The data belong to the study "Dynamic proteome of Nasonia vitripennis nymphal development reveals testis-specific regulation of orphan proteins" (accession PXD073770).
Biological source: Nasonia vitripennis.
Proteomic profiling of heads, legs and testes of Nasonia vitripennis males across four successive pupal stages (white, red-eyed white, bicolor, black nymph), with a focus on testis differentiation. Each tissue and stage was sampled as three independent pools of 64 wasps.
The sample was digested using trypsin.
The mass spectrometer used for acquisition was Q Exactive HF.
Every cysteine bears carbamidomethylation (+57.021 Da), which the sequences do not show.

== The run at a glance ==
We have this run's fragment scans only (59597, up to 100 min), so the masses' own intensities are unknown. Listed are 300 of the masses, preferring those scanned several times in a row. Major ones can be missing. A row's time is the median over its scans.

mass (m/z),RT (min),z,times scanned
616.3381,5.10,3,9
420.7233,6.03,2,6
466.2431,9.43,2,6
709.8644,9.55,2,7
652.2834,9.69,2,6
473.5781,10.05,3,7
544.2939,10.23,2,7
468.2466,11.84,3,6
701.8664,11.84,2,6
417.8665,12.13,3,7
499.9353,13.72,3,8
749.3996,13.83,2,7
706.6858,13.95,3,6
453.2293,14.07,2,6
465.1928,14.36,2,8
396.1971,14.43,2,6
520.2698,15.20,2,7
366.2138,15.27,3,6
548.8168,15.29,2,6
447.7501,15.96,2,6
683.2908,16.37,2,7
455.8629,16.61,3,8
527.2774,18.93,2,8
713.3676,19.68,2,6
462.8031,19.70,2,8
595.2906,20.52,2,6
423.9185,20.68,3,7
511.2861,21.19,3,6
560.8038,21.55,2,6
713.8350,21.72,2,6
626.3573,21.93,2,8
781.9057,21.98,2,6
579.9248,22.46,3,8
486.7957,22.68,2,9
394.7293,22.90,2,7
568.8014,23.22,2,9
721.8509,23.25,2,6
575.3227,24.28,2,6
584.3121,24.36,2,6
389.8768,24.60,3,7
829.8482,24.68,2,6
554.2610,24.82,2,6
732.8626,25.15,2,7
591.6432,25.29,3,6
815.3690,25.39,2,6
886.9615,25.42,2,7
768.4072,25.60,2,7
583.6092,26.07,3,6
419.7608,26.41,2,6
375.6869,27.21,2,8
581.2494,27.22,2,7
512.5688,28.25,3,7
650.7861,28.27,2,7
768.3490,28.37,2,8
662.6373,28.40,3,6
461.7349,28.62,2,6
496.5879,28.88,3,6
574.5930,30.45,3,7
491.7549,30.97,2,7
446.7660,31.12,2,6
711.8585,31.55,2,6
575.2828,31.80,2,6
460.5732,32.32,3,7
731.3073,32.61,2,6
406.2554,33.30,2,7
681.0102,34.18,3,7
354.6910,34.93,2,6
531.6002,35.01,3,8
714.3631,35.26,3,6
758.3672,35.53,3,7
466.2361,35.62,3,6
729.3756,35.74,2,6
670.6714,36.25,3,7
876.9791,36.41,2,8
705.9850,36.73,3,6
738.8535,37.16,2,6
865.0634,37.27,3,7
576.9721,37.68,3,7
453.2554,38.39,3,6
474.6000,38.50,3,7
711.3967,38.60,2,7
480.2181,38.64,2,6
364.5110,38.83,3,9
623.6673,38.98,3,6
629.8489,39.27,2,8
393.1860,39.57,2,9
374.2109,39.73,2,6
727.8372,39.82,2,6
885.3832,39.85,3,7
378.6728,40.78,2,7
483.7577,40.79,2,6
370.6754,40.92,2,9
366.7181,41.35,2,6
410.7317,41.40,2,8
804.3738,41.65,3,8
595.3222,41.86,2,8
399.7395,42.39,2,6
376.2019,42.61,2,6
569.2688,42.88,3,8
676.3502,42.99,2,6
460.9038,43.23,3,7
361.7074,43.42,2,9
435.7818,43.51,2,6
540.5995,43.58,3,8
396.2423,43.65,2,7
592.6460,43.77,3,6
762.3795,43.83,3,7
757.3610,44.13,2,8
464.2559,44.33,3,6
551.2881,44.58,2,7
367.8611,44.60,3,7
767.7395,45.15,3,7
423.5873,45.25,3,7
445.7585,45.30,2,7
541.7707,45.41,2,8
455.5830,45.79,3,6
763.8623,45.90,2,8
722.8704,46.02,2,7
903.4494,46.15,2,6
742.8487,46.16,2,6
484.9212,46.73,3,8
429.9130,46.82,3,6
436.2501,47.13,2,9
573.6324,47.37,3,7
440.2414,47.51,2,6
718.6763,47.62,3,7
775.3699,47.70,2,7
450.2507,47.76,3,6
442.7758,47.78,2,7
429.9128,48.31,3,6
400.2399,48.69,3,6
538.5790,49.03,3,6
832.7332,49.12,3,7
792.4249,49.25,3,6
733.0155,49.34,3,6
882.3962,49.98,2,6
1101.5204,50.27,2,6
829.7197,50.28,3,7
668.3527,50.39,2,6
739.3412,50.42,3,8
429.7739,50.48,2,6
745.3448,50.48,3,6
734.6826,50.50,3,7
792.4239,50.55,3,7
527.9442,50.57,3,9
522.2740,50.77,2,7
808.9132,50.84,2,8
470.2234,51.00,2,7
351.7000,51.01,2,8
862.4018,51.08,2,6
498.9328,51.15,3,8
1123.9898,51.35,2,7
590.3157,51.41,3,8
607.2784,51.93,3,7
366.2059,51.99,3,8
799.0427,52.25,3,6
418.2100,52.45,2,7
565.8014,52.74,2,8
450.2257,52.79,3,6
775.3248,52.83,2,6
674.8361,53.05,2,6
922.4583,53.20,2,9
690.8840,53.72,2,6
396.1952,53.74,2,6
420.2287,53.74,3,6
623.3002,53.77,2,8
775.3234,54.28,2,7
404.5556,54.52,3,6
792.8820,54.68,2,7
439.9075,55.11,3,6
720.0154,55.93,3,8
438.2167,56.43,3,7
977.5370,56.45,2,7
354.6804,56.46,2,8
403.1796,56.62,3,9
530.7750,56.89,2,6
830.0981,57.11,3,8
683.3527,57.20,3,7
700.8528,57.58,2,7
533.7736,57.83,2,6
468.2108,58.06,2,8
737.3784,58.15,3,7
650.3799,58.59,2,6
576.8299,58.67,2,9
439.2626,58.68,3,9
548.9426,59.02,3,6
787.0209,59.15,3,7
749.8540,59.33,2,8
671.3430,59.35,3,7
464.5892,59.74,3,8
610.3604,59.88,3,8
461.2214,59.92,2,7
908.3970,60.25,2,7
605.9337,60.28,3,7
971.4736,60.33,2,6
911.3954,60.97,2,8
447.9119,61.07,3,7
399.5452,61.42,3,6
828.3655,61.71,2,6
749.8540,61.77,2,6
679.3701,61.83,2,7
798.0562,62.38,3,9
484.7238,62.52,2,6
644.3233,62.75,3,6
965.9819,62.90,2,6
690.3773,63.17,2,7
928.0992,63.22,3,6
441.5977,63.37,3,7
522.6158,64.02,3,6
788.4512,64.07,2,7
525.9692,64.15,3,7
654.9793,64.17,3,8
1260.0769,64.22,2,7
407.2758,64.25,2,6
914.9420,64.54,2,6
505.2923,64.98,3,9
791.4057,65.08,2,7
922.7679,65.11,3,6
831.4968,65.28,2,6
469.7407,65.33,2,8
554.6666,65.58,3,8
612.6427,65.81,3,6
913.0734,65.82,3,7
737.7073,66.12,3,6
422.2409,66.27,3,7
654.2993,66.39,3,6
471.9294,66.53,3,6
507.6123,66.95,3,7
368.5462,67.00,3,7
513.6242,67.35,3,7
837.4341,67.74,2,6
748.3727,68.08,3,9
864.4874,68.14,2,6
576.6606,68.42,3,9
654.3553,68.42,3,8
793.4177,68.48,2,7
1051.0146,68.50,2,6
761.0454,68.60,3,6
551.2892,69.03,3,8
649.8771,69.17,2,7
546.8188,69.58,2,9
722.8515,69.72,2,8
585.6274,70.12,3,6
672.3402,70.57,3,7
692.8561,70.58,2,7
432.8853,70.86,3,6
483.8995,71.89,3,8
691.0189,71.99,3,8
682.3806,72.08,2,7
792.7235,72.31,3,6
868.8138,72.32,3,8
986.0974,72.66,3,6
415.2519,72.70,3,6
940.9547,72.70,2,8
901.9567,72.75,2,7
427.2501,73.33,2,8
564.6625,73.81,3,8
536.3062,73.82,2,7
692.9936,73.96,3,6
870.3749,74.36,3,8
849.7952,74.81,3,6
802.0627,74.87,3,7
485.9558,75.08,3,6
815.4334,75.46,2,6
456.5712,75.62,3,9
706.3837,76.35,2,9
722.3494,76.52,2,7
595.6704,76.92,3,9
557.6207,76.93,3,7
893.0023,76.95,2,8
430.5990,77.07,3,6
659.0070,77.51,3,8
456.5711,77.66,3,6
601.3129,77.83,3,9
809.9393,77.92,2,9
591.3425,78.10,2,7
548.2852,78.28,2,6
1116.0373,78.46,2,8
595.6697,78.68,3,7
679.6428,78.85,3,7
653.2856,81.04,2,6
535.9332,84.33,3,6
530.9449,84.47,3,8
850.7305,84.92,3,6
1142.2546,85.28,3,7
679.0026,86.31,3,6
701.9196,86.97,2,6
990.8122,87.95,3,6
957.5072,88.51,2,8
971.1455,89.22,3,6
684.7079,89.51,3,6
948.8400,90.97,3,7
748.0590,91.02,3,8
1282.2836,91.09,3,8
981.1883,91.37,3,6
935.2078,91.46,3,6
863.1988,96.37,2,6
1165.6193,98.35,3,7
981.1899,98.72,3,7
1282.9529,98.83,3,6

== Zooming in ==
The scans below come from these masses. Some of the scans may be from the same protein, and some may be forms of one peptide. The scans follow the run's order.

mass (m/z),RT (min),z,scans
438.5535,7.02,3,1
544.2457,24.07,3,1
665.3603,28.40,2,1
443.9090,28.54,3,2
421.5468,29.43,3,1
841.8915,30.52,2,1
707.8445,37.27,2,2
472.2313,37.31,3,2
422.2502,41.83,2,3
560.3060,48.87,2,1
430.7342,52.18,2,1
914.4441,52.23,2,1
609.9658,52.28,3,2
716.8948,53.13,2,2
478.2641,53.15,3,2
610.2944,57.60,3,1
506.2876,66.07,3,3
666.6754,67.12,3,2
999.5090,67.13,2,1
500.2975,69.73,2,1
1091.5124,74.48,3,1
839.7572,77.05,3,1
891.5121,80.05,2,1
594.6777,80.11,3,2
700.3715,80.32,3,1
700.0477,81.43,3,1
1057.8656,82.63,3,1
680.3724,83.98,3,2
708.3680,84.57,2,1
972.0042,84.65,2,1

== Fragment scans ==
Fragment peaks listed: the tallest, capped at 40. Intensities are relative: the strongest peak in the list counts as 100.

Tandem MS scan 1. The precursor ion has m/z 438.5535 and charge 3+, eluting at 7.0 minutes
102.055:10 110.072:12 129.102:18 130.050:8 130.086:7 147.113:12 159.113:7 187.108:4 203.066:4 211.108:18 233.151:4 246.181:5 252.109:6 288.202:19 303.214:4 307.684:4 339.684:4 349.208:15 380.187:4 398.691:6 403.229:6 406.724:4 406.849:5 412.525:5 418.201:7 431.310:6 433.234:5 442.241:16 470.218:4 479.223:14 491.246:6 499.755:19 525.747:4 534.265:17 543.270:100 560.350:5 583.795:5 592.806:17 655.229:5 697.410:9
Putative peptide: (ac)-SVSDADHEKRK
Reliability: confident, 99%
From: Alpha-1,4 glucan phosphorylase (100117812, A0A7M7H8P1)
Annotation:
102.055	a1
110.072	immonium H
129.102	y1-H2O
130.050	b1
130.086	y1-NH3
147.113	y1
159.113	internal VS-CO
187.108	internal VS
203.066	internal SD
211.108	b2-H2O
303.214	y2
349.208	y5²⁺
406.724	y6²⁺
431.310	y3
433.234	y7-H2O²⁺
442.241	y7²⁺
491.246	y8-NH3²⁺
499.755	y8²⁺
534.265	y9-H2O²⁺
543.270	y9²⁺
560.350	y4
583.795	y10-H2O²⁺
592.806	y10²⁺
697.410	y5

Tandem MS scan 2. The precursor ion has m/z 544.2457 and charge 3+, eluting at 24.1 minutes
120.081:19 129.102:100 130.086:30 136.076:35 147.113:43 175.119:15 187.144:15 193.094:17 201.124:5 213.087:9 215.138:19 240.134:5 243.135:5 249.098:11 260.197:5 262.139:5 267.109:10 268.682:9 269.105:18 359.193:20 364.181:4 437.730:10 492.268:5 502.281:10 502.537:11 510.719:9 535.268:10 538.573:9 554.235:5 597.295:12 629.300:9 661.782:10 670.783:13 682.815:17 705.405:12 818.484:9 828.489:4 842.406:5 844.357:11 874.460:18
Putative peptide: EHHRTDFDSFPDK
Reliability: probable, 90%
From: Alpha-1,4 glucan phosphorylase (100117812, A0A7M7H8P1)
Annotation:
120.081	immonium F
129.102	y1-H2O
130.086	y1-NH3
147.113	y1
249.098	b2-H2O
262.139	y2
267.109	b2
359.193	y3
510.719	b8-H2O²⁺
538.573	p-NH3³⁺
554.235	b9-H2O²⁺
682.815	y11²⁺

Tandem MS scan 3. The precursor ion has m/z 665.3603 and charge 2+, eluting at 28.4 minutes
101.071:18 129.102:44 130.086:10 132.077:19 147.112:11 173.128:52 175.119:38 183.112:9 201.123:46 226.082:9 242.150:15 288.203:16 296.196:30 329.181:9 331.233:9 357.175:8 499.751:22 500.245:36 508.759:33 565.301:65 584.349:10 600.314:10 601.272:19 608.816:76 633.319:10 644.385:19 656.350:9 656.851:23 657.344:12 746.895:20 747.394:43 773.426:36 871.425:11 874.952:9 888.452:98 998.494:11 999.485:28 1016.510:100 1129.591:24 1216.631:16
Putative peptide: ISIQDENNKLR
Reliability: confident, 99%
From: Alpha-mannosidase (A0A7M7GHV9)
Annotation:
101.071	immonium Q
173.128	a2
175.119	y1
183.112	b2-H2O
201.123	b2
242.150	internal IQ
288.203	y2
296.196	b3-H2O
329.181	internal SIQ
357.175	internal IQD
499.751	y8-H2O²⁺
500.245	y8-NH3²⁺
508.759	y8²⁺
565.301	y9²⁺
608.816	y10²⁺
644.385	y5
656.350	p-H2O²⁺
656.851	p-NH3²⁺
773.426	y6
871.425	y7-NH3
888.452	y7
998.494	y8-H2O
999.485	y8-NH3
1016.510	y8
1129.591	y9
1216.631	y10

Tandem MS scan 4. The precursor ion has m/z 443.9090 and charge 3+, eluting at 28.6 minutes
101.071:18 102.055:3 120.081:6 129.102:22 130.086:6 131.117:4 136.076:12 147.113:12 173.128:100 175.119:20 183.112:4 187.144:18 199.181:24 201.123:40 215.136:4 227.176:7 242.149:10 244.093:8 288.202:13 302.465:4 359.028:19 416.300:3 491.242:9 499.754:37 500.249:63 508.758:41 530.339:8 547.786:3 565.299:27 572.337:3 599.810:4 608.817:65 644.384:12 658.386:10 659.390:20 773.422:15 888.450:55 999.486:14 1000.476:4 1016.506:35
Same neutral mass as scan 3, at another charge and at about the same time. The peaks in common include that scan's y2, y5, y6, y7, y8, y8²⁺, y9²⁺ and y10²⁺.
Putative peptide: ISIQDENNKLR
Reliability: confident, 99%
From: Alpha-mannosidase (A0A7M7GHV9)
Annotation:
101.071	immonium Q
102.055	immonium E
173.128	a2
175.119	y1
183.112	b2-H2O
201.123	b2
242.149	internal IQ
244.093	internal QD
288.202	y2
416.300	y3
499.754	y8-H2O²⁺
500.249	y8-NH3²⁺
508.758	y8²⁺
530.339	y4
565.299	y9²⁺
599.810	y10-H2O²⁺
608.817	y10²⁺
644.384	y5
773.422	y6
888.450	y7
999.486	y8-NH3
1016.506	y8

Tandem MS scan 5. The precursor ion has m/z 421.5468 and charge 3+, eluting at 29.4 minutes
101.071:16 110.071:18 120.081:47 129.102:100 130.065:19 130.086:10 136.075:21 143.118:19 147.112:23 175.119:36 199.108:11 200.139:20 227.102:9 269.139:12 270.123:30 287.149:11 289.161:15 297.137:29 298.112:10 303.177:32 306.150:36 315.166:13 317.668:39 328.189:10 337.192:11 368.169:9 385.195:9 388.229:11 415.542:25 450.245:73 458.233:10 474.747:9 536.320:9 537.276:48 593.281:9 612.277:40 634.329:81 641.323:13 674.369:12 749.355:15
Putative peptide: QWAKDPSFQR
Reliability: confident, 99%
From: Alpha-1,4 glucan phosphorylase (100117812, A0A7M7H8P1)
Annotation:
101.071	a1
120.081	immonium F
175.119	y1
200.139	internal AK
269.139	y4²⁺
287.149	a2
297.137	b2-H2O
303.177	y2
306.150	b5-H2O²⁺
315.166	internal AKD
317.668	y5²⁺
368.169	b3-H2O
415.542	p-H2O³⁺
450.245	y3
474.747	y8²⁺
537.276	y4
612.277	b5-NH3
634.329	y5
749.355	y6

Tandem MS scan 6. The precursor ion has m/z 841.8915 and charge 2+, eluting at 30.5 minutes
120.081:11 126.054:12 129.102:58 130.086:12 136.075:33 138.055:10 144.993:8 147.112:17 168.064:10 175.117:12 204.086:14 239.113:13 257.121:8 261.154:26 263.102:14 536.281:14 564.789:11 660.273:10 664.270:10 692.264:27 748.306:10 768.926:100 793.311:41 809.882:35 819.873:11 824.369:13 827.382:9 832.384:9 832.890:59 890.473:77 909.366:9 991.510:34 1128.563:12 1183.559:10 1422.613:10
Putative peptide: DFYEHTPEKFQNK
Reliability: confident, 99%
From: Alpha-1,4 glucan phosphorylase (100117812, A0A7M7H8P1)
Annotation:
120.081	immonium F
129.102	y1-H2O
130.086	y1-NH3
136.075	immonium Y
147.112	y1
239.113	internal HT
261.154	y2
263.102	b2
536.281	y4
564.789	y9²⁺
664.270	a5
692.264	b5
793.311	b6
832.890	p-H2O²⁺
890.473	y7
991.510	y8
1128.563	y9
1422.613	b11

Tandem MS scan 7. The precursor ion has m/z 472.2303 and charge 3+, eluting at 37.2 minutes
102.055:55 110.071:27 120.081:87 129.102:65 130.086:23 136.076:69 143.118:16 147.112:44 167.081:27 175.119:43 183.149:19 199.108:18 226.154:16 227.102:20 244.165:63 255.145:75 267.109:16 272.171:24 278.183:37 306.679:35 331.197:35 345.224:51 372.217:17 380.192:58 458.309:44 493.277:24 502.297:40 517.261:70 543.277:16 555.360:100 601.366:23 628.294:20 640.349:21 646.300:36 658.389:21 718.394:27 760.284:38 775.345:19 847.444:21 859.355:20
Putative peptide: LEHLFEEGESPK
Reliability: probable, 90%
From: Alpha-mannosidase (A0A7M7GHV9)
Annotation:
102.055	immonium E
110.071	immonium H
120.081	immonium F
129.102	y1-H2O
130.086	y1-NH3
147.112	y1
226.154	y2-H2O
244.165	y2
331.197	y3
380.192	b3
493.277	b4
517.261	y5
628.294	y6-H2O
640.349	b5
646.300	y6
775.345	y7
Probably mixed in: YEQHSDVPLGIR (3+), giving y1 175.119, y3 345.224, y4 458.309, y5 555.360, b6 760.284, b7 859.355

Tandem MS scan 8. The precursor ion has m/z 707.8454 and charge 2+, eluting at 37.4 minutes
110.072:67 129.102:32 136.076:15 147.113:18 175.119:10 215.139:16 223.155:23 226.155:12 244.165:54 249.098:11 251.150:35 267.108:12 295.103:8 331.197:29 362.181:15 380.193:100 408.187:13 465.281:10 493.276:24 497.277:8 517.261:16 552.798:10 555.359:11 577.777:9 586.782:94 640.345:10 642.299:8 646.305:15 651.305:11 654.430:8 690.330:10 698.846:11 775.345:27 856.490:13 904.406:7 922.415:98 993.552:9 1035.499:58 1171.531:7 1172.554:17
The same neutral mass as scan 7, in a different charge state and at about the same time. Shared peaks include scan 7's b4, b5, y1, y2, y3, y5, y6 and y7.
Putative peptide: LEHLFEEGESPK
Reliability: confident, 99%
From: Alpha-mannosidase (A0A7M7GHV9)
Annotation:
110.072	immonium H
129.102	y1-H2O
147.113	y1
215.139	a2
223.155	internal HL-CO
226.155	y2-H2O
244.165	y2
249.098	internal EH-H2O
251.150	internal HL
267.108	internal EH
331.197	y3
362.181	b3-H2O
380.193	b3
465.281	a4
493.276	b4
517.261	y5
577.777	y10-H2O²⁺
586.782	y10²⁺
640.345	b5
642.299	y11-H2O²⁺
646.305	y6
651.305	y11²⁺
698.846	p-H2O²⁺
775.345	y7
904.406	y8-H2O
922.415	y8
1035.499	y9
1171.531	b10
1172.554	y10

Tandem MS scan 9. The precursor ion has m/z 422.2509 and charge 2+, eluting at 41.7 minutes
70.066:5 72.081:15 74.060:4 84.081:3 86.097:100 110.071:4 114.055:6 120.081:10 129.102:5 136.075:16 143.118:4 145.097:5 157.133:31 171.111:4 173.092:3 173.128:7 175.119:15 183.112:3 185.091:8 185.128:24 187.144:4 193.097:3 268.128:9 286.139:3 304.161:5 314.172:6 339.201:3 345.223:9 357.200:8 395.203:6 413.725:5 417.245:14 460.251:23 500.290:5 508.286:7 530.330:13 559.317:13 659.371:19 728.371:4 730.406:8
Putative peptide: LAEILER
Reliability: confident, 99%
From: Alpha-1,4 glucan phosphorylase (100117812, A0A7M7H8P1)
Annotation:
86.097	immonium L/I
157.133	a2
175.119	y1
185.128	b2
304.161	y2
314.172	b3
417.245	y3
530.330	y4
659.371	y5
730.406	y6

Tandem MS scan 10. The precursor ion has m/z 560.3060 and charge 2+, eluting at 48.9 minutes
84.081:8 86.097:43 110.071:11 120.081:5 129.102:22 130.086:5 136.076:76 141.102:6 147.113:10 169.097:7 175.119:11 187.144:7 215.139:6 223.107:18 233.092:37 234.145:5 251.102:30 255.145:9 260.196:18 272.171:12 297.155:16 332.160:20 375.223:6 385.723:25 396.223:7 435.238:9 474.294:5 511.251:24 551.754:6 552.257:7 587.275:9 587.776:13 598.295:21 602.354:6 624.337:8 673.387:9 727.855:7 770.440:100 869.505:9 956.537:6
Putative peptide: YSVPAQVDLK
Reliability: confident, 99%
From: Alpha-mannosidase (A0A7M7GHV9)
Annotation:
84.081	immonium K-NH3
86.097	immonium L/I
129.102	y1-H2O
130.086	y1-NH3
136.076	immonium Y
141.102	internal PA-CO
147.113	y1
169.097	internal PA
223.107	a2
233.092	b2-H2O
251.102	b2
260.196	y2
297.155	internal PAQ
332.160	b3-H2O
375.223	y3
385.723	y7²⁺
396.223	internal VPAQ
474.294	y4
511.251	internal PAQVD
602.354	y5
624.337	internal PAQVDL
673.387	y6
770.440	y7
869.505	y8
956.537	y9

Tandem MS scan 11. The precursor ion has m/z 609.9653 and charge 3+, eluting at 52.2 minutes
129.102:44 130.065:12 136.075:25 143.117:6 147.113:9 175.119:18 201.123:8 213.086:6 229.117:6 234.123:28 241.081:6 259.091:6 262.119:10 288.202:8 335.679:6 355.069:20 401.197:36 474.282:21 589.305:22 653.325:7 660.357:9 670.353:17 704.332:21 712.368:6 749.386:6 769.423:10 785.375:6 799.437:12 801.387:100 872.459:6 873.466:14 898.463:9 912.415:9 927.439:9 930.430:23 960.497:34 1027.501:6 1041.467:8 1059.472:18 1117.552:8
Putative peptide: IKNGEQVEEPDDWLR
Reliability: confident, 98%
From: Alpha-1,4 glucan phosphorylase (100117812, A0A7M7H8P1)
Annotation:
175.119	y1
201.123	internal VE-CO
213.086	internal PD
229.117	internal VE
241.081	internal EE-H2O
259.091	internal EE
288.202	y2
335.679	b6²⁺
401.197	y6²⁺
474.282	y3
589.305	y4
653.325	b6-NH3
670.353	b6
704.332	y5
769.423	b7
801.387	y6
898.463	b8
912.415	y7-H2O
930.430	y7
1027.501	b9
1041.467	y8-H2O
1059.472	y8

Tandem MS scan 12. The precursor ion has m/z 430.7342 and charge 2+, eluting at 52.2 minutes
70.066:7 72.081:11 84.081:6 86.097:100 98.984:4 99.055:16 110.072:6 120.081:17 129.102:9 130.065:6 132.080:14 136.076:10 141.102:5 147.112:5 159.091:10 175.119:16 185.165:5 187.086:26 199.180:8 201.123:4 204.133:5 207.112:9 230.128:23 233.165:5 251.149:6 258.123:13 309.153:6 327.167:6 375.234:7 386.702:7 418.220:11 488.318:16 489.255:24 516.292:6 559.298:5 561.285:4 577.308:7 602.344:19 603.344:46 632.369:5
Putative peptide: AWDITVR
Reliability: confident, 99%
From: Alpha-1,4 glucan phosphorylase (100117812, A0A7M7H8P1)
Annotation:
72.081	immonium V
86.097	immonium L/I
159.091	immonium W
175.119	y1
201.123	internal TV
230.128	a2
258.123	b2
375.234	y3
386.702	y6-NH3²⁺
488.318	y4
603.344	y5

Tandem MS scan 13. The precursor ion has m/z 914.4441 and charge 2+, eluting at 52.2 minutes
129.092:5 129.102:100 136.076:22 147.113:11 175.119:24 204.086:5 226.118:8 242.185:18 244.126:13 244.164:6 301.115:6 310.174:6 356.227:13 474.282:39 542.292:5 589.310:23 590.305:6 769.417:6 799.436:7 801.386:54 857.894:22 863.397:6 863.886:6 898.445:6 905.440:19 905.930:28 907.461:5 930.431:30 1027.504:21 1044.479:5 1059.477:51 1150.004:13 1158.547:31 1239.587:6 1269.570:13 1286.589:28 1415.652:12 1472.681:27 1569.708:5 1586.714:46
The same neutral mass as scan 11, at another charge and at about the same time. Shared peaks include that scan's b7, b9, y1, y3, y4, y6, y7 and y8.
Putative peptide: IKNGEQVEEPDDWLR
Reliability: confident, 99%
From: Alpha-1,4 glucan phosphorylase (100117812, A0A7M7H8P1)
Annotation:
175.119	y1
242.185	b2
301.115	internal NGE
356.227	b3
474.282	y3
542.292	b5
589.310	y4
769.417	b7
801.386	y6
857.894	y14²⁺
905.440	p-H2O²⁺
905.930	p-NH3²⁺
930.431	y7
1027.504	b9
1059.477	y8
1158.547	y9
1239.587	b11
1269.570	y10-NH3
1286.589	y10
1415.652	y11
1472.681	y12
1569.708	y13-NH3
1586.714	y13

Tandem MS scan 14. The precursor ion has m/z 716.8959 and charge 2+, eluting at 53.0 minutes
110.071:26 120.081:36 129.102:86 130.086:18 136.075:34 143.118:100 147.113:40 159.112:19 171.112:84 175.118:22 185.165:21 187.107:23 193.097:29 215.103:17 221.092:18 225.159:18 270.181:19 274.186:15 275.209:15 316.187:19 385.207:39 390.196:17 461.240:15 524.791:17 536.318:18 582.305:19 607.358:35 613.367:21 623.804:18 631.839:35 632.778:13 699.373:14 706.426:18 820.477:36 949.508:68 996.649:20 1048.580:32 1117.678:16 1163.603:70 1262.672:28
Putative peptide: GIVDVENVANFKK
Reliability: confident, 99%
From: Alpha-1,4 glucan phosphorylase (100117812, A0A7M7H8P1)
Annotation:
120.081	immonium F
129.102	y1-H2O
130.086	y1-NH3
143.118	a2
147.113	y1
171.112	b2
187.107	internal VD-CO
215.103	internal VD
270.181	b3
275.209	y2
385.207	b4
524.791	y9²⁺
536.318	y4
582.305	y10²⁺
607.358	y5
631.839	y11²⁺
706.426	y6
949.508	y8
1048.580	y9
1163.603	y10
1262.672	y11

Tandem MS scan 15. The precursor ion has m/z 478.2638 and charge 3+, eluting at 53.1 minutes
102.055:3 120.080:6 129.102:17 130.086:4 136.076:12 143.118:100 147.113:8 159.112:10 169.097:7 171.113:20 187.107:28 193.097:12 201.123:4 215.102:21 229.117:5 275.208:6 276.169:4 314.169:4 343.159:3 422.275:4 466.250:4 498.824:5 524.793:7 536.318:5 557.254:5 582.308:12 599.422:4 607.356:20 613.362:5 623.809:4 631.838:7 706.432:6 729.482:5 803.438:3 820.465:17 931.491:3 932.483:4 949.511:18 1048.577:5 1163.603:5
The same neutral mass as scan 14, in a different charge state and at about the same time. Recurring here: that scan's y5, y6, y8, y9, y9²⁺, y10, y10²⁺ and y11²⁺.
Putative peptide: GIVDVENVANFKK
Reliability: confident, 99%
From: Alpha-1,4 glucan phosphorylase (100117812, A0A7M7H8P1)
Annotation:
102.055	immonium E
120.080	immonium F
129.102	y1-H2O
130.086	y1-NH3
143.118	a2
147.113	y1
171.113	b2
187.107	internal VD-CO
201.123	internal VE-CO
215.102	internal VD
229.117	internal VE
275.208	y2
276.169	internal FK
314.169	internal VDV
343.159	internal VEN
422.275	y3
466.250	y8-H2O²⁺
524.793	y9²⁺
536.318	y4
582.308	y10²⁺
607.356	y5
631.838	y11²⁺
706.432	y6
803.438	y7-NH3
820.465	y7
931.491	y8-H2O
932.483	y8-NH3
949.511	y8
1048.577	y9
1163.603	y10

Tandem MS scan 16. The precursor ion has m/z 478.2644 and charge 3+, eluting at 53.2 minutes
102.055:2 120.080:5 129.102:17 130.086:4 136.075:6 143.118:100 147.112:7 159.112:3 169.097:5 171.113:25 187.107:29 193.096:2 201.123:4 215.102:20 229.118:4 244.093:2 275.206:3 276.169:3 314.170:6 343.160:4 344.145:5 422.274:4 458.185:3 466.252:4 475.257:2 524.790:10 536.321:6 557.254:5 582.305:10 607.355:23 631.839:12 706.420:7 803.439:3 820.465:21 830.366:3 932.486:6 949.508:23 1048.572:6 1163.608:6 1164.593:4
The same precursor as scan 15 and at about the same time. The peaks in common include scan 15's y6, y7, y8, y9, y9²⁺, y10, y10²⁺ and y11²⁺.
Putative peptide: GIVDVENVANFKK
Reliability: confident, 99%
From: Alpha-1,4 glucan phosphorylase (100117812, A0A7M7H8P1)
Annotation:
102.055	immonium E
120.080	immonium F
129.102	y1-H2O
130.086	y1-NH3
143.118	a2
147.112	y1
171.113	b2
187.107	internal VD-CO
201.123	internal VE-CO
215.102	internal VD
229.118	internal VE
244.093	internal EN
275.206	y2
276.169	internal FK
314.170	internal VDV
343.160	internal VEN
344.145	internal DVE
422.274	y3
458.185	internal DVEN
466.252	y8-H2O²⁺
475.257	y8²⁺
524.790	y9²⁺
536.321	y4
582.305	y10²⁺
607.355	y5
631.839	y11²⁺
706.420	y6
803.439	y7-NH3
820.465	y7
932.486	y8-NH3
949.508	y8
1048.572	y9
1163.608	y10

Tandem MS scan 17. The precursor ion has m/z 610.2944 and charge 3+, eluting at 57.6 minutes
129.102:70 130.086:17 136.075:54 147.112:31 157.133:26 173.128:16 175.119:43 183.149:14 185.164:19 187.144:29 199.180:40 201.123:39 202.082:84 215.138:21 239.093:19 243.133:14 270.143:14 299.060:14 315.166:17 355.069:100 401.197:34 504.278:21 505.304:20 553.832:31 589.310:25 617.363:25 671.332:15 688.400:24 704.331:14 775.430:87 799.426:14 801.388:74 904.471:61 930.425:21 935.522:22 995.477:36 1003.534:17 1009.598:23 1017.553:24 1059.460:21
Compared with scan 11, this peptide measures about 0.99 Da heavier. The peaks in common include scan 11's y1, y4, y5, y6, y6²⁺, y7 and y8. Moved by the same mass: that scan's b6 to 671.332.
Putative peptide: IKN(deam)GEQVEEPDDWLR
Reliability: probable, 85%
Close rivals: IKNGEQ(deam)VEEPDDWLR - unlikely, 10%
From: Alpha-1,4 glucan phosphorylase (100117812, A0A7M7H8P1)
Annotation (best match):
175.119	y1
401.197	y6²⁺
589.310	y4
671.332	b6
704.331	y5
801.388	y6
930.425	y7
1059.460	y8

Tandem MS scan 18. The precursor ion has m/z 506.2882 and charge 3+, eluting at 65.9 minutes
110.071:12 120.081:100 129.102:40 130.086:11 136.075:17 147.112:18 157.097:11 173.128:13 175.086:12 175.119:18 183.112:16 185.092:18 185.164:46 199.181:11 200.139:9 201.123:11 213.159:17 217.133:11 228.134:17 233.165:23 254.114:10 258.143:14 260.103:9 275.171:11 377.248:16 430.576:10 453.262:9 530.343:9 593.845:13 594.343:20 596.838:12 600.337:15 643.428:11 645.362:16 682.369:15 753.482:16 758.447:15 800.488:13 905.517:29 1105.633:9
Putative peptide: INPSSIFDIQVKR
Reliability: confident, 99%
From: Alpha-1,4 glucan phosphorylase (100117812, A0A7M7H8P1)
Annotation:
120.081	immonium F
175.119	y1
200.139	a2
228.134	b2
430.576	y11³⁺
453.262	y7²⁺
530.343	y4
596.838	y10²⁺
643.428	y5
645.362	y11²⁺
758.447	y6
905.517	y7
1105.633	y9

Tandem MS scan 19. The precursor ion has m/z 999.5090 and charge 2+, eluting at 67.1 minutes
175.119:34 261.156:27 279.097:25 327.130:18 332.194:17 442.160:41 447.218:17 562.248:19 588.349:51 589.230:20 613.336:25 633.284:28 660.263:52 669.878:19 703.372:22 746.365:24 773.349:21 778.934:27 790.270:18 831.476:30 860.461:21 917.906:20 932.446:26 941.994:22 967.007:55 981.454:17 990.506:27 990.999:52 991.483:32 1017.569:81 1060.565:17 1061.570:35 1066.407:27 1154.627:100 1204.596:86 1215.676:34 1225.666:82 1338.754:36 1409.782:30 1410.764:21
Putative peptide: DYYFALAHSVKDNLVSR
Reliability: confident, 99%
From: Alpha-1,4 glucan phosphorylase (100117812, A0A7M7H8P1)
Annotation:
175.119	y1
279.097	b2
442.160	b3
588.349	y5
589.230	b4
613.336	y11²⁺
660.263	b5
669.878	y12²⁺
703.372	y6
773.349	b6
778.934	y14²⁺
831.476	y7
860.461	y15²⁺
941.994	y16²⁺
981.454	b8
990.506	p-H2O²⁺
990.999	p-NH3²⁺
1017.569	y9
1154.627	y10
1225.666	y11
1338.754	y12
1409.782	y13
Probably mixed in: YPGGDCTSDIWLADDAKN (2+), giving y2 261.156, y3 332.194, y4 447.218, y5 562.248, y6 633.284, y7 746.365, y8 932.446, b10 1066.407

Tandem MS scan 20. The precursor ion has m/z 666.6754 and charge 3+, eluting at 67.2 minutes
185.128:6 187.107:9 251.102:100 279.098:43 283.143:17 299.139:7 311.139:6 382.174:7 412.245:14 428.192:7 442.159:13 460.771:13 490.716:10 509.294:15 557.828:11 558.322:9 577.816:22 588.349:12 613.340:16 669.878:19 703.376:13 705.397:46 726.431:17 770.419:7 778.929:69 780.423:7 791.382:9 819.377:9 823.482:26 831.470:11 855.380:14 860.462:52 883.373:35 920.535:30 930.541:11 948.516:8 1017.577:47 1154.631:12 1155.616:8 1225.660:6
Same neutral mass as scan 19, at another charge and at about the same time. Recurring here: that scan's y7, y9, y10, y11, y11²⁺, y12²⁺, y14²⁺ and y15²⁺.
Putative peptide: DYYFALAHSVKDNLVSR
Reliability: confident, 99%
From: Alpha-1,4 glucan phosphorylase (100117812, A0A7M7H8P1)
Annotation:
185.128	internal AL
187.107	internal SV
251.102	a2
279.098	b2
283.143	internal YF-CO
311.139	internal YF
382.174	internal YFA
442.159	b3
509.294	y9²⁺
577.816	y10²⁺
588.349	y5
613.340	y11²⁺
669.878	y12²⁺
703.376	y6
705.397	y13²⁺
770.419	y14-NH3²⁺
778.929	y14²⁺
831.470	y7
860.462	y15²⁺
930.541	y8
1017.577	y9
1154.631	y10
1225.660	y11
Probably mixed in: M(ox)FGRDPYPPPPPPPFLR (3+), giving y6 726.431, y7 823.482, b7 883.373, y8 920.535

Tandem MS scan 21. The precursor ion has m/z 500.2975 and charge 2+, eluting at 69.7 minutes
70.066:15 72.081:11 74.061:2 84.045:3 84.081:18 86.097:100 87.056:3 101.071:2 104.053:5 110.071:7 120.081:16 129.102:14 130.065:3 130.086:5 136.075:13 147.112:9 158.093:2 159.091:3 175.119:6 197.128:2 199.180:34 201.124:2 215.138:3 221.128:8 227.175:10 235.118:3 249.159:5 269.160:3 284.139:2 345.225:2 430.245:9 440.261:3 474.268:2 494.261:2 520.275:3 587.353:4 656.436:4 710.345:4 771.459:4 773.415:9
Putative peptide: ILTLEPWK
Reliability: likely, 75%
Close rivals: something unlisted - unlikely, 25%
From: Alpha-mannosidase (A0A7M7GHV9), if the peptide is right
Annotation:
70.066	immonium P
74.061	immonium T
84.045	immonium E-H2O
84.081	immonium K-NH3
86.097	immonium L/I
129.102	y1-H2O
130.086	y1-NH3
147.112	y1
159.091	immonium W
197.128	internal LT-H2O
199.180	a2
215.138	internal LT
227.175	b2
284.139	internal PW
430.245	y3
773.415	y6

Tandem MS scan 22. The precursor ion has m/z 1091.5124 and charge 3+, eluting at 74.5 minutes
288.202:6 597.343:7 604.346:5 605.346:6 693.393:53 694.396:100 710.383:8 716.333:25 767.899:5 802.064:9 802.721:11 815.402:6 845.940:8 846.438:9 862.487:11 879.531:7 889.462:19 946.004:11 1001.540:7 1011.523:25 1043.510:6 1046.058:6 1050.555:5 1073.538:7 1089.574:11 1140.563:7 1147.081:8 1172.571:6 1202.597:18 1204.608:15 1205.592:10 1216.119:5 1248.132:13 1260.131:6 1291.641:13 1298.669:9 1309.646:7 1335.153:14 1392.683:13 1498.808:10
Putative peptide: VGDSEDSSSDDSSLLSGVDSTSITIRPM(ox)EIR as its M+1 isotope
Reliability: probable, 90%
From: Alpha-mannosidase (A0A7M7GHV9)
Annotation:
288.202	y2
710.383	y12²⁺
767.899	y13²⁺
845.940	y15²⁺
846.438	y15²⁺ M+1
889.462	y16²⁺
946.004	y17²⁺
1046.058	y19²⁺
1089.574	y20²⁺
1147.081	y21²⁺
1204.608	y22²⁺
1216.119	y23-CH4SO²⁺
1248.132	y23²⁺
1291.641	y24²⁺
1335.153	y25²⁺
1392.683	y26²⁺

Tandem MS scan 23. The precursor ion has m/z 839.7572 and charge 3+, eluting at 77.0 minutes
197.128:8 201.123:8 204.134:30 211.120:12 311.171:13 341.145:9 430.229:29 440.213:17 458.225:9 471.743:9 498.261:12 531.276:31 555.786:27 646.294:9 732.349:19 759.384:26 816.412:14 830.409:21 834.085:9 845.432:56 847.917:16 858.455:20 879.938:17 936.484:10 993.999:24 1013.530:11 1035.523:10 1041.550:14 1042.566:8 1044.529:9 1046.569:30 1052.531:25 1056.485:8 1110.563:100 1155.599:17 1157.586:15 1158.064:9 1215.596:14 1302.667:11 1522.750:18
Putative peptide: ARPEFMLPVNFYGHVIDTPEGK
Reliability: confident, 99%
From: Alpha-1,4 glucan phosphorylase (100117812, A0A7M7H8P1)
Annotation:
197.128	internal PV
204.134	y2
211.120	b2-NH3
311.171	internal PVN
430.229	y4
471.743	b8²⁺
498.261	y9²⁺
531.276	y5
732.349	b6
759.384	y7
830.409	b14²⁺
834.085	p-NH3³⁺
845.432	b7
858.455	y8
879.938	b15²⁺
936.484	b16²⁺
993.999	b17²⁺
1041.550	b9
1044.529	b18²⁺
1052.531	y10
1155.599	b10
1215.596	y11
1302.667	b11
1522.750	b13

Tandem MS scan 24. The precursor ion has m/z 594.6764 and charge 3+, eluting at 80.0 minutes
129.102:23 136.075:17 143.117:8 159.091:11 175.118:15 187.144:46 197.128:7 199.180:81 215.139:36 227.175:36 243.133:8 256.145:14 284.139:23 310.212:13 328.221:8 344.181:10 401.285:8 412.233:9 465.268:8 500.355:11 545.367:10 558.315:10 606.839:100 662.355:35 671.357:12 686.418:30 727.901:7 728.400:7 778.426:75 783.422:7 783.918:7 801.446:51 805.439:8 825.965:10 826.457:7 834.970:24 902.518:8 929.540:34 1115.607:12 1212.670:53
Putative peptide: ILTLEPWKDGEVLLR
Reliability: confident, 99%
From: Alpha-mannosidase (A0A7M7GHV9)
Annotation:
159.091	immonium W
175.118	y1
187.144	internal LT-CO
197.128	internal LT-H2O
199.180	a2
215.139	internal LT
227.175	b2
243.133	internal LE
256.145	internal PW-CO
284.139	internal PW
310.212	b3-H2O
328.221	b3
344.181	internal TLE
401.285	y3
412.233	internal PWK
465.268	y8²⁺
500.355	y4
558.315	y9²⁺
606.839	y10²⁺
662.355	y11-H2O²⁺
671.357	y11²⁺
686.418	y6
727.901	y12²⁺
728.400	y12²⁺ M+1
778.426	y13²⁺
801.446	y7
825.965	y14-H2O²⁺
826.457	y14-NH3²⁺
834.970	y14²⁺
929.540	y8
1115.607	y9
1212.670	y10

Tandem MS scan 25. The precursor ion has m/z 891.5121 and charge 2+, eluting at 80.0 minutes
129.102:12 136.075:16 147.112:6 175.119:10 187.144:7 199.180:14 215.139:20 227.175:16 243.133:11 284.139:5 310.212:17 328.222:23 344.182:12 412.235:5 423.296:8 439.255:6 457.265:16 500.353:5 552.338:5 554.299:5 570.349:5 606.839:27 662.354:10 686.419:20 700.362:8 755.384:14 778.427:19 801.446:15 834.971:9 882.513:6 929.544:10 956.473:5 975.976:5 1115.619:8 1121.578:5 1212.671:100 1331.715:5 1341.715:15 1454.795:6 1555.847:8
The same neutral mass as scan 24, at another charge and at about the same time. The peaks in common include that scan's y6, y7, y8, y9, y10, y10²⁺, y13²⁺ and y14²⁺.
Putative peptide: ILTLEPWKDGEVLLR
Reliability: confident, 99%
From: Alpha-mannosidase (A0A7M7GHV9)
Annotation:
175.119	y1
187.144	internal LT-CO
199.180	a2
215.139	internal LT
227.175	b2
243.133	internal LE
284.139	internal PW
310.212	b3-H2O
328.222	b3
344.182	internal TLE
412.235	internal PWK
423.296	b4-H2O
457.265	internal LTLE
500.353	y4
552.338	b5-H2O
570.349	b5
606.839	y10²⁺
662.354	y11-H2O²⁺
686.419	y6
778.427	y13²⁺
801.446	y7
834.971	y14²⁺
882.513	p-H2O²⁺
929.544	y8
1115.619	y9
1212.671	y10
1341.715	y11
1454.795	y12
1555.847	y13

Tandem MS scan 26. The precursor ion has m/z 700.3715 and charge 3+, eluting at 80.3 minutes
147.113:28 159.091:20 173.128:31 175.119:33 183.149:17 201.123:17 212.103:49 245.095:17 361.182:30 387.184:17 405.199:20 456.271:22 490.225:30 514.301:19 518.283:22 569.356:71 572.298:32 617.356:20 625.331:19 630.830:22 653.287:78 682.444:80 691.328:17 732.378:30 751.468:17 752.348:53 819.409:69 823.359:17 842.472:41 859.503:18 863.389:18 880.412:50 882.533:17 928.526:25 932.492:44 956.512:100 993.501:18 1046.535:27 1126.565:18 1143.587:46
Putative peptide: RWLLLCNPNLSDVIEEK
Reliability: confident, 99%
From: Alpha-1,4 glucan phosphorylase (100117812, A0A7M7H8P1)
Annotation:
147.113	y1
159.091	immonium W
173.128	internal LS-CO
201.123	internal LS
212.103	internal NP
387.184	y3-H2O
405.199	y3
456.271	b3
518.283	y4
569.356	b4
572.298	y10²⁺
617.356	y5
682.444	b5
732.378	y6
819.409	y7
842.472	b6
932.492	y8
956.512	b7
1046.535	y9
1126.565	y10-NH3
1143.587	y10

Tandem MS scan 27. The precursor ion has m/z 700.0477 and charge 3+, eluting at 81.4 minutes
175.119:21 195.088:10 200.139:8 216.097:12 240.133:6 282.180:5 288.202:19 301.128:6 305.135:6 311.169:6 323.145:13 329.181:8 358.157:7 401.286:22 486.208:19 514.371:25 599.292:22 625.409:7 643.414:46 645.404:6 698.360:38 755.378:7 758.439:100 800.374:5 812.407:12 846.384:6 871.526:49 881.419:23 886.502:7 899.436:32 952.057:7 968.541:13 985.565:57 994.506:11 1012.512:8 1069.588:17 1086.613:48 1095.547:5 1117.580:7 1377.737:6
Putative peptide: GQHYLVGGSLTNLDELILR
Reliability: confident, 99%
From: Alpha-mannosidase (A0A7M7GHV9)
Annotation:
175.119	y1
216.097	internal TN
288.202	y2
301.128	internal HY
305.135	b3-H2O
311.169	internal LTN-H2O
323.145	b3
329.181	internal LTN
358.157	internal LDE
401.286	y3
486.208	b4
514.371	y4
599.292	b5
643.414	y5
698.360	b6
755.378	b7
758.439	y6
812.407	b8
871.526	y7
881.419	b9-H2O
899.436	b9
968.541	y8-NH3
985.565	y8
994.506	b10-H2O
1012.512	b10
1069.588	y9-NH3
1086.613	y9
1095.547	b11-H2O

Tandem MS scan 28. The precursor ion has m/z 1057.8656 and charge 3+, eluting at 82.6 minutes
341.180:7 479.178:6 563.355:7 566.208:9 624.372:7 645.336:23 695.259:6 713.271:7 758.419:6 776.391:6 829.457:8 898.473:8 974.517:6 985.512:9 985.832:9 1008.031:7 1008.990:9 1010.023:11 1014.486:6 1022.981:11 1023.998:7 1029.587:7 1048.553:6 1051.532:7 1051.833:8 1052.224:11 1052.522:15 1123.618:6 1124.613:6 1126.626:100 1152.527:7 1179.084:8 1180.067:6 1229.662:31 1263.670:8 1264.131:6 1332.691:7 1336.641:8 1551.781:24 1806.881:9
Putative peptide: TDFDSFPDKVAIQLNDTHPSLAIPELMR as its M+1 isotope
Reliability: confident, 99%
From: Alpha-1,4 glucan phosphorylase (100117812, A0A7M7H8P1)
Annotation:
341.180	internal PDK
479.178	b4
566.208	b5
624.372	internal PDKVAI
645.336	y5
695.259	b6-H2O
713.271	b6
758.419	y6
829.457	y7
974.517	y17²⁺
985.512	y26³⁺
1010.023	y18²⁺
1014.486	b18-NH3²⁺
1022.981	b18²⁺
1029.587	y9
1051.532	p-H2O³⁺
1123.618	y20²⁺
1126.626	y10
1152.527	b10
1229.662	y22²⁺
1263.670	y11
1336.641	b12
1806.881	b16

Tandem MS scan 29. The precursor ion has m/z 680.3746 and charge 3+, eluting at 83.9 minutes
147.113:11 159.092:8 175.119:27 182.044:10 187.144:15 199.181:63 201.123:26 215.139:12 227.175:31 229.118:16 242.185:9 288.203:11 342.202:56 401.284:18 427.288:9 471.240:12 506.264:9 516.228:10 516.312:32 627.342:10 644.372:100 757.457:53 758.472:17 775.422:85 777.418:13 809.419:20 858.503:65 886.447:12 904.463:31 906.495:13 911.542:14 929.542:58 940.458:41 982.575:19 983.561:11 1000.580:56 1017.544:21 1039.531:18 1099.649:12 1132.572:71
Putative peptide: LKQEYFMVAATLQDIIR
Reliability: confident, 99%
From: Alpha-1,4 glucan phosphorylase (100117812, A0A7M7H8P1)
Annotation:
175.119	y1
187.144	internal TL-CO
201.123	internal DI-CO
215.139	internal TL
229.118	internal DI
242.185	b2
288.203	y2
401.284	y3
516.312	y4
627.342	y5-NH3
644.372	y5
757.457	y6
809.419	b6
858.503	y7
929.542	y8
940.458	b7
982.575	y9-H2O
1000.580	y9
1039.531	b8
1099.649	y10
Probably mixed in: LLDIEPMMGVLK (2+), giving y1 147.113, b2 227.175, b3 342.202, y7 775.422, y8 904.463, y9 1017.544, y10 1132.572

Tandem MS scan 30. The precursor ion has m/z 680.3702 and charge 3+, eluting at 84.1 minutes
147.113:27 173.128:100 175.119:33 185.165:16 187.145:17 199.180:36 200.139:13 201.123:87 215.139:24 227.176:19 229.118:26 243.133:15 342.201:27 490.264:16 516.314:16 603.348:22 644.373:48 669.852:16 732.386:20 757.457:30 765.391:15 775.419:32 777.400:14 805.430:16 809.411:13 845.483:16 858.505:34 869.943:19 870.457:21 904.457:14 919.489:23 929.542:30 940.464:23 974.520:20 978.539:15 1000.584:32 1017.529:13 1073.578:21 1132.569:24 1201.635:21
The same precursor as scan 29 and at about the same time. The peaks in common include that scan's b7, y1, y4, y5, y6, y7, y8 and y9.
Putative peptide: LKQEYFMVAATLQDIIR
Reliability: confident, 99%
From: Alpha-1,4 glucan phosphorylase (100117812, A0A7M7H8P1)
Annotation:
175.119	y1
342.201	internal DII
516.314	y4
644.373	y5
757.457	y6
858.505	y7
929.542	y8
940.464	b7
1000.584	y9

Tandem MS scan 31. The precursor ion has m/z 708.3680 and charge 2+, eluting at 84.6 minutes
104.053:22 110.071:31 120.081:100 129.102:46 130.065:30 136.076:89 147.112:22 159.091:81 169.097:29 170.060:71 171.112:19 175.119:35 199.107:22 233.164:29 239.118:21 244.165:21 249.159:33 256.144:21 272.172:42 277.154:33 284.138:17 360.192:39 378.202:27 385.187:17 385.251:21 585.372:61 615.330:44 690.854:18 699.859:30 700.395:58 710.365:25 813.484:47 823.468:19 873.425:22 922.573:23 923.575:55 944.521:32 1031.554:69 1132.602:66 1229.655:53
Putative peptide: WPTSMLDSILPR
Reliability: confident, 99%
From: Alpha-1,4 glucan phosphorylase (100117812, A0A7M7H8P1)
Annotation:
104.053	immonium M
159.091	immonium W
171.112	internal PT-CO
175.119	y1
199.107	internal PT
256.144	a2
272.172	y2
284.138	b2
385.187	b3
385.251	y3
585.372	y5
615.330	y11²⁺
699.859	p-NH3²⁺
700.395	y6
813.484	y7
944.521	y8
1031.554	y9
1132.602	y10
1229.655	y11

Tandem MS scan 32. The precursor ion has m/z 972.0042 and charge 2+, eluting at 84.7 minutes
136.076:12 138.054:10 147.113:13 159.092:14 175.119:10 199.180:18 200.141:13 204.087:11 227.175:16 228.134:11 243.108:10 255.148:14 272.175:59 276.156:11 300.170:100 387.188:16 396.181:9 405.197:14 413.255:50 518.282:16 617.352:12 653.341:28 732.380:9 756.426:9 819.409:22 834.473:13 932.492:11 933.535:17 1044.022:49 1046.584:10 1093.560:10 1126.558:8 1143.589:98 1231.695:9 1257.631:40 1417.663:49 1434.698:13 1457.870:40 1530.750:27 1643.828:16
Relative to scan 26, the neutral mass is about 156.10 Da lighter. Shared peaks include scan 26's y1, y3, y4, y5, y6, y7, y8 and y10. Shifted by that mass: that scan's b3 to 300.170 (b2 here), b4 to 413.255 (b3 here).
Putative peptide: WLLLCNPNLSDVIEEK
Reliability: confident, 99%
From: Alpha-1,4 glucan phosphorylase (100117812, A0A7M7H8P1)
Annotation:
147.113	y1
159.092	immonium W
199.180	internal LL-CO
200.141	internal NL-CO
227.175	internal LL
228.134	internal NL
272.175	a2
276.156	y2
300.170	b2
387.188	y3-H2O
405.197	y3
413.255	b3
518.282	y4
617.352	y5
732.380	y6
819.409	y7
932.492	y8
1126.558	y10-NH3
1143.589	y10
1257.631	y11
1417.663	y12
1530.750	y13
1643.828	y14

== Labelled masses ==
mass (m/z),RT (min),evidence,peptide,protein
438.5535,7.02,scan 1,(ac)-SVSDADHEKRK,"Alpha-1,4 glucan phosphorylase (A0A7M7H8P1)"
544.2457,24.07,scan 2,EHHRTDFDSFPDK,"Alpha-1,4 glucan phosphorylase (A0A7M7H8P1)"
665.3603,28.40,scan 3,ISIQDENNKLR,Alpha-mannosidase (A0A7M7GHV9)
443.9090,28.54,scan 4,ISIQDENNKLR,Alpha-mannosidase (A0A7M7GHV9)
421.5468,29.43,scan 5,QWAKDPSFQR,"Alpha-1,4 glucan phosphorylase (A0A7M7H8P1)"
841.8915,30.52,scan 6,DFYEHTPEKFQNK,"Alpha-1,4 glucan phosphorylase (A0A7M7H8P1)"
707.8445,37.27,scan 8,LEHLFEEGESPK,Alpha-mannosidase (A0A7M7GHV9)
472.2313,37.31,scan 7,LEHLFEEGESPK,Alpha-mannosidase (A0A7M7GHV9)
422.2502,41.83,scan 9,LAEILER,"Alpha-1,4 glucan phosphorylase (A0A7M7H8P1)"
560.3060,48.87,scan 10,YSVPAQVDLK,Alpha-mannosidase (A0A7M7GHV9)
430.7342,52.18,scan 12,AWDITVR,"Alpha-1,4 glucan phosphorylase (A0A7M7H8P1)"
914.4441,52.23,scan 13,IKNGEQVEEPDDWLR,"Alpha-1,4 glucan phosphorylase (A0A7M7H8P1)"
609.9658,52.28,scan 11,IKNGEQVEEPDDWLR,"Alpha-1,4 glucan phosphorylase (A0A7M7H8P1)"
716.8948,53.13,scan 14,GIVDVENVANFKK,"Alpha-1,4 glucan phosphorylase (A0A7M7H8P1)"
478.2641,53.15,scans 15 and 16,GIVDVENVANFKK,"Alpha-1,4 glucan phosphorylase (A0A7M7H8P1)"
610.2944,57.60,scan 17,IKN(deam)GEQVEEPDDWLR (site uncertain),"Alpha-1,4 glucan phosphorylase (A0A7M7H8P1)"
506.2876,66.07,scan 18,INPSSIFDIQVKR,"Alpha-1,4 glucan phosphorylase (A0A7M7H8P1)"
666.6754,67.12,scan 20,DYYFALAHSVKDNLVSR,"Alpha-1,4 glucan phosphorylase (A0A7M7H8P1)"
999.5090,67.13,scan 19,DYYFALAHSVKDNLVSR,"Alpha-1,4 glucan phosphorylase (A0A7M7H8P1)"
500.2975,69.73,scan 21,ILTLEPWK (uncertain),"Alpha-mannosidase (A0A7M7GHV9), if the peptide is right"
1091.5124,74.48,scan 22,VGDSEDSSSDDSSLLSGVDSTSITIRPM(ox)EIR as its M+1 isotope,Alpha-mannosidase (A0A7M7GHV9)
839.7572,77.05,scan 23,ARPEFMLPVNFYGHVIDTPEGK,"Alpha-1,4 glucan phosphorylase (A0A7M7H8P1)"
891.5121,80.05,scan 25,ILTLEPWKDGEVLLR,Alpha-mannosidase (A0A7M7GHV9)
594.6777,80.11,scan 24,ILTLEPWKDGEVLLR,Alpha-mannosidase (A0A7M7GHV9)
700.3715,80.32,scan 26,RWLLLCNPNLSDVIEEK,"Alpha-1,4 glucan phosphorylase (A0A7M7H8P1)"
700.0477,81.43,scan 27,GQHYLVGGSLTNLDELILR,Alpha-mannosidase (A0A7M7GHV9)
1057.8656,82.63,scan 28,TDFDSFPDKVAIQLNDTHPSLAIPELMR as its M+1 isotope,"Alpha-1,4 glucan phosphorylase (A0A7M7H8P1)"
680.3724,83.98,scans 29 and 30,LKQEYFMVAATLQDIIR,"Alpha-1,4 glucan phosphorylase (A0A7M7H8P1)"
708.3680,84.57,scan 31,WPTSMLDSILPR,"Alpha-1,4 glucan phosphorylase (A0A7M7H8P1)"
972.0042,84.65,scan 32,WLLLCNPNLSDVIEEK,"Alpha-1,4 glucan phosphorylase (A0A7M7H8P1)"

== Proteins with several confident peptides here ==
- Scans 1, 2, 5, 6, 9, 11, 12, 13, 14, 15, 16, 17, 18, 19, 20, 23, 26, 28, 29, 30, 31 and 32: 16 peptides of Alpha-1,4 glucan phosphorylase (100117812, A0A7M7H8P1). These scans cover residues 2-12, 18-30, 51-67, 171-185, 193-214, 294-310, 321-352, 365-371, 388-399, 471-483, 491-507, 524-533, 546-552 and 558-570 of its 844 residues.
- Scans 3, 4, 7, 8, 10, 22, 24, 25 and 27: 6 peptides of Alpha-mannosidase (A0A7M7GHV9). These scans cover residues 766-776, 828-846, 893-929 and 966-996 of its 1010 residues. Scan 21 may belong here too.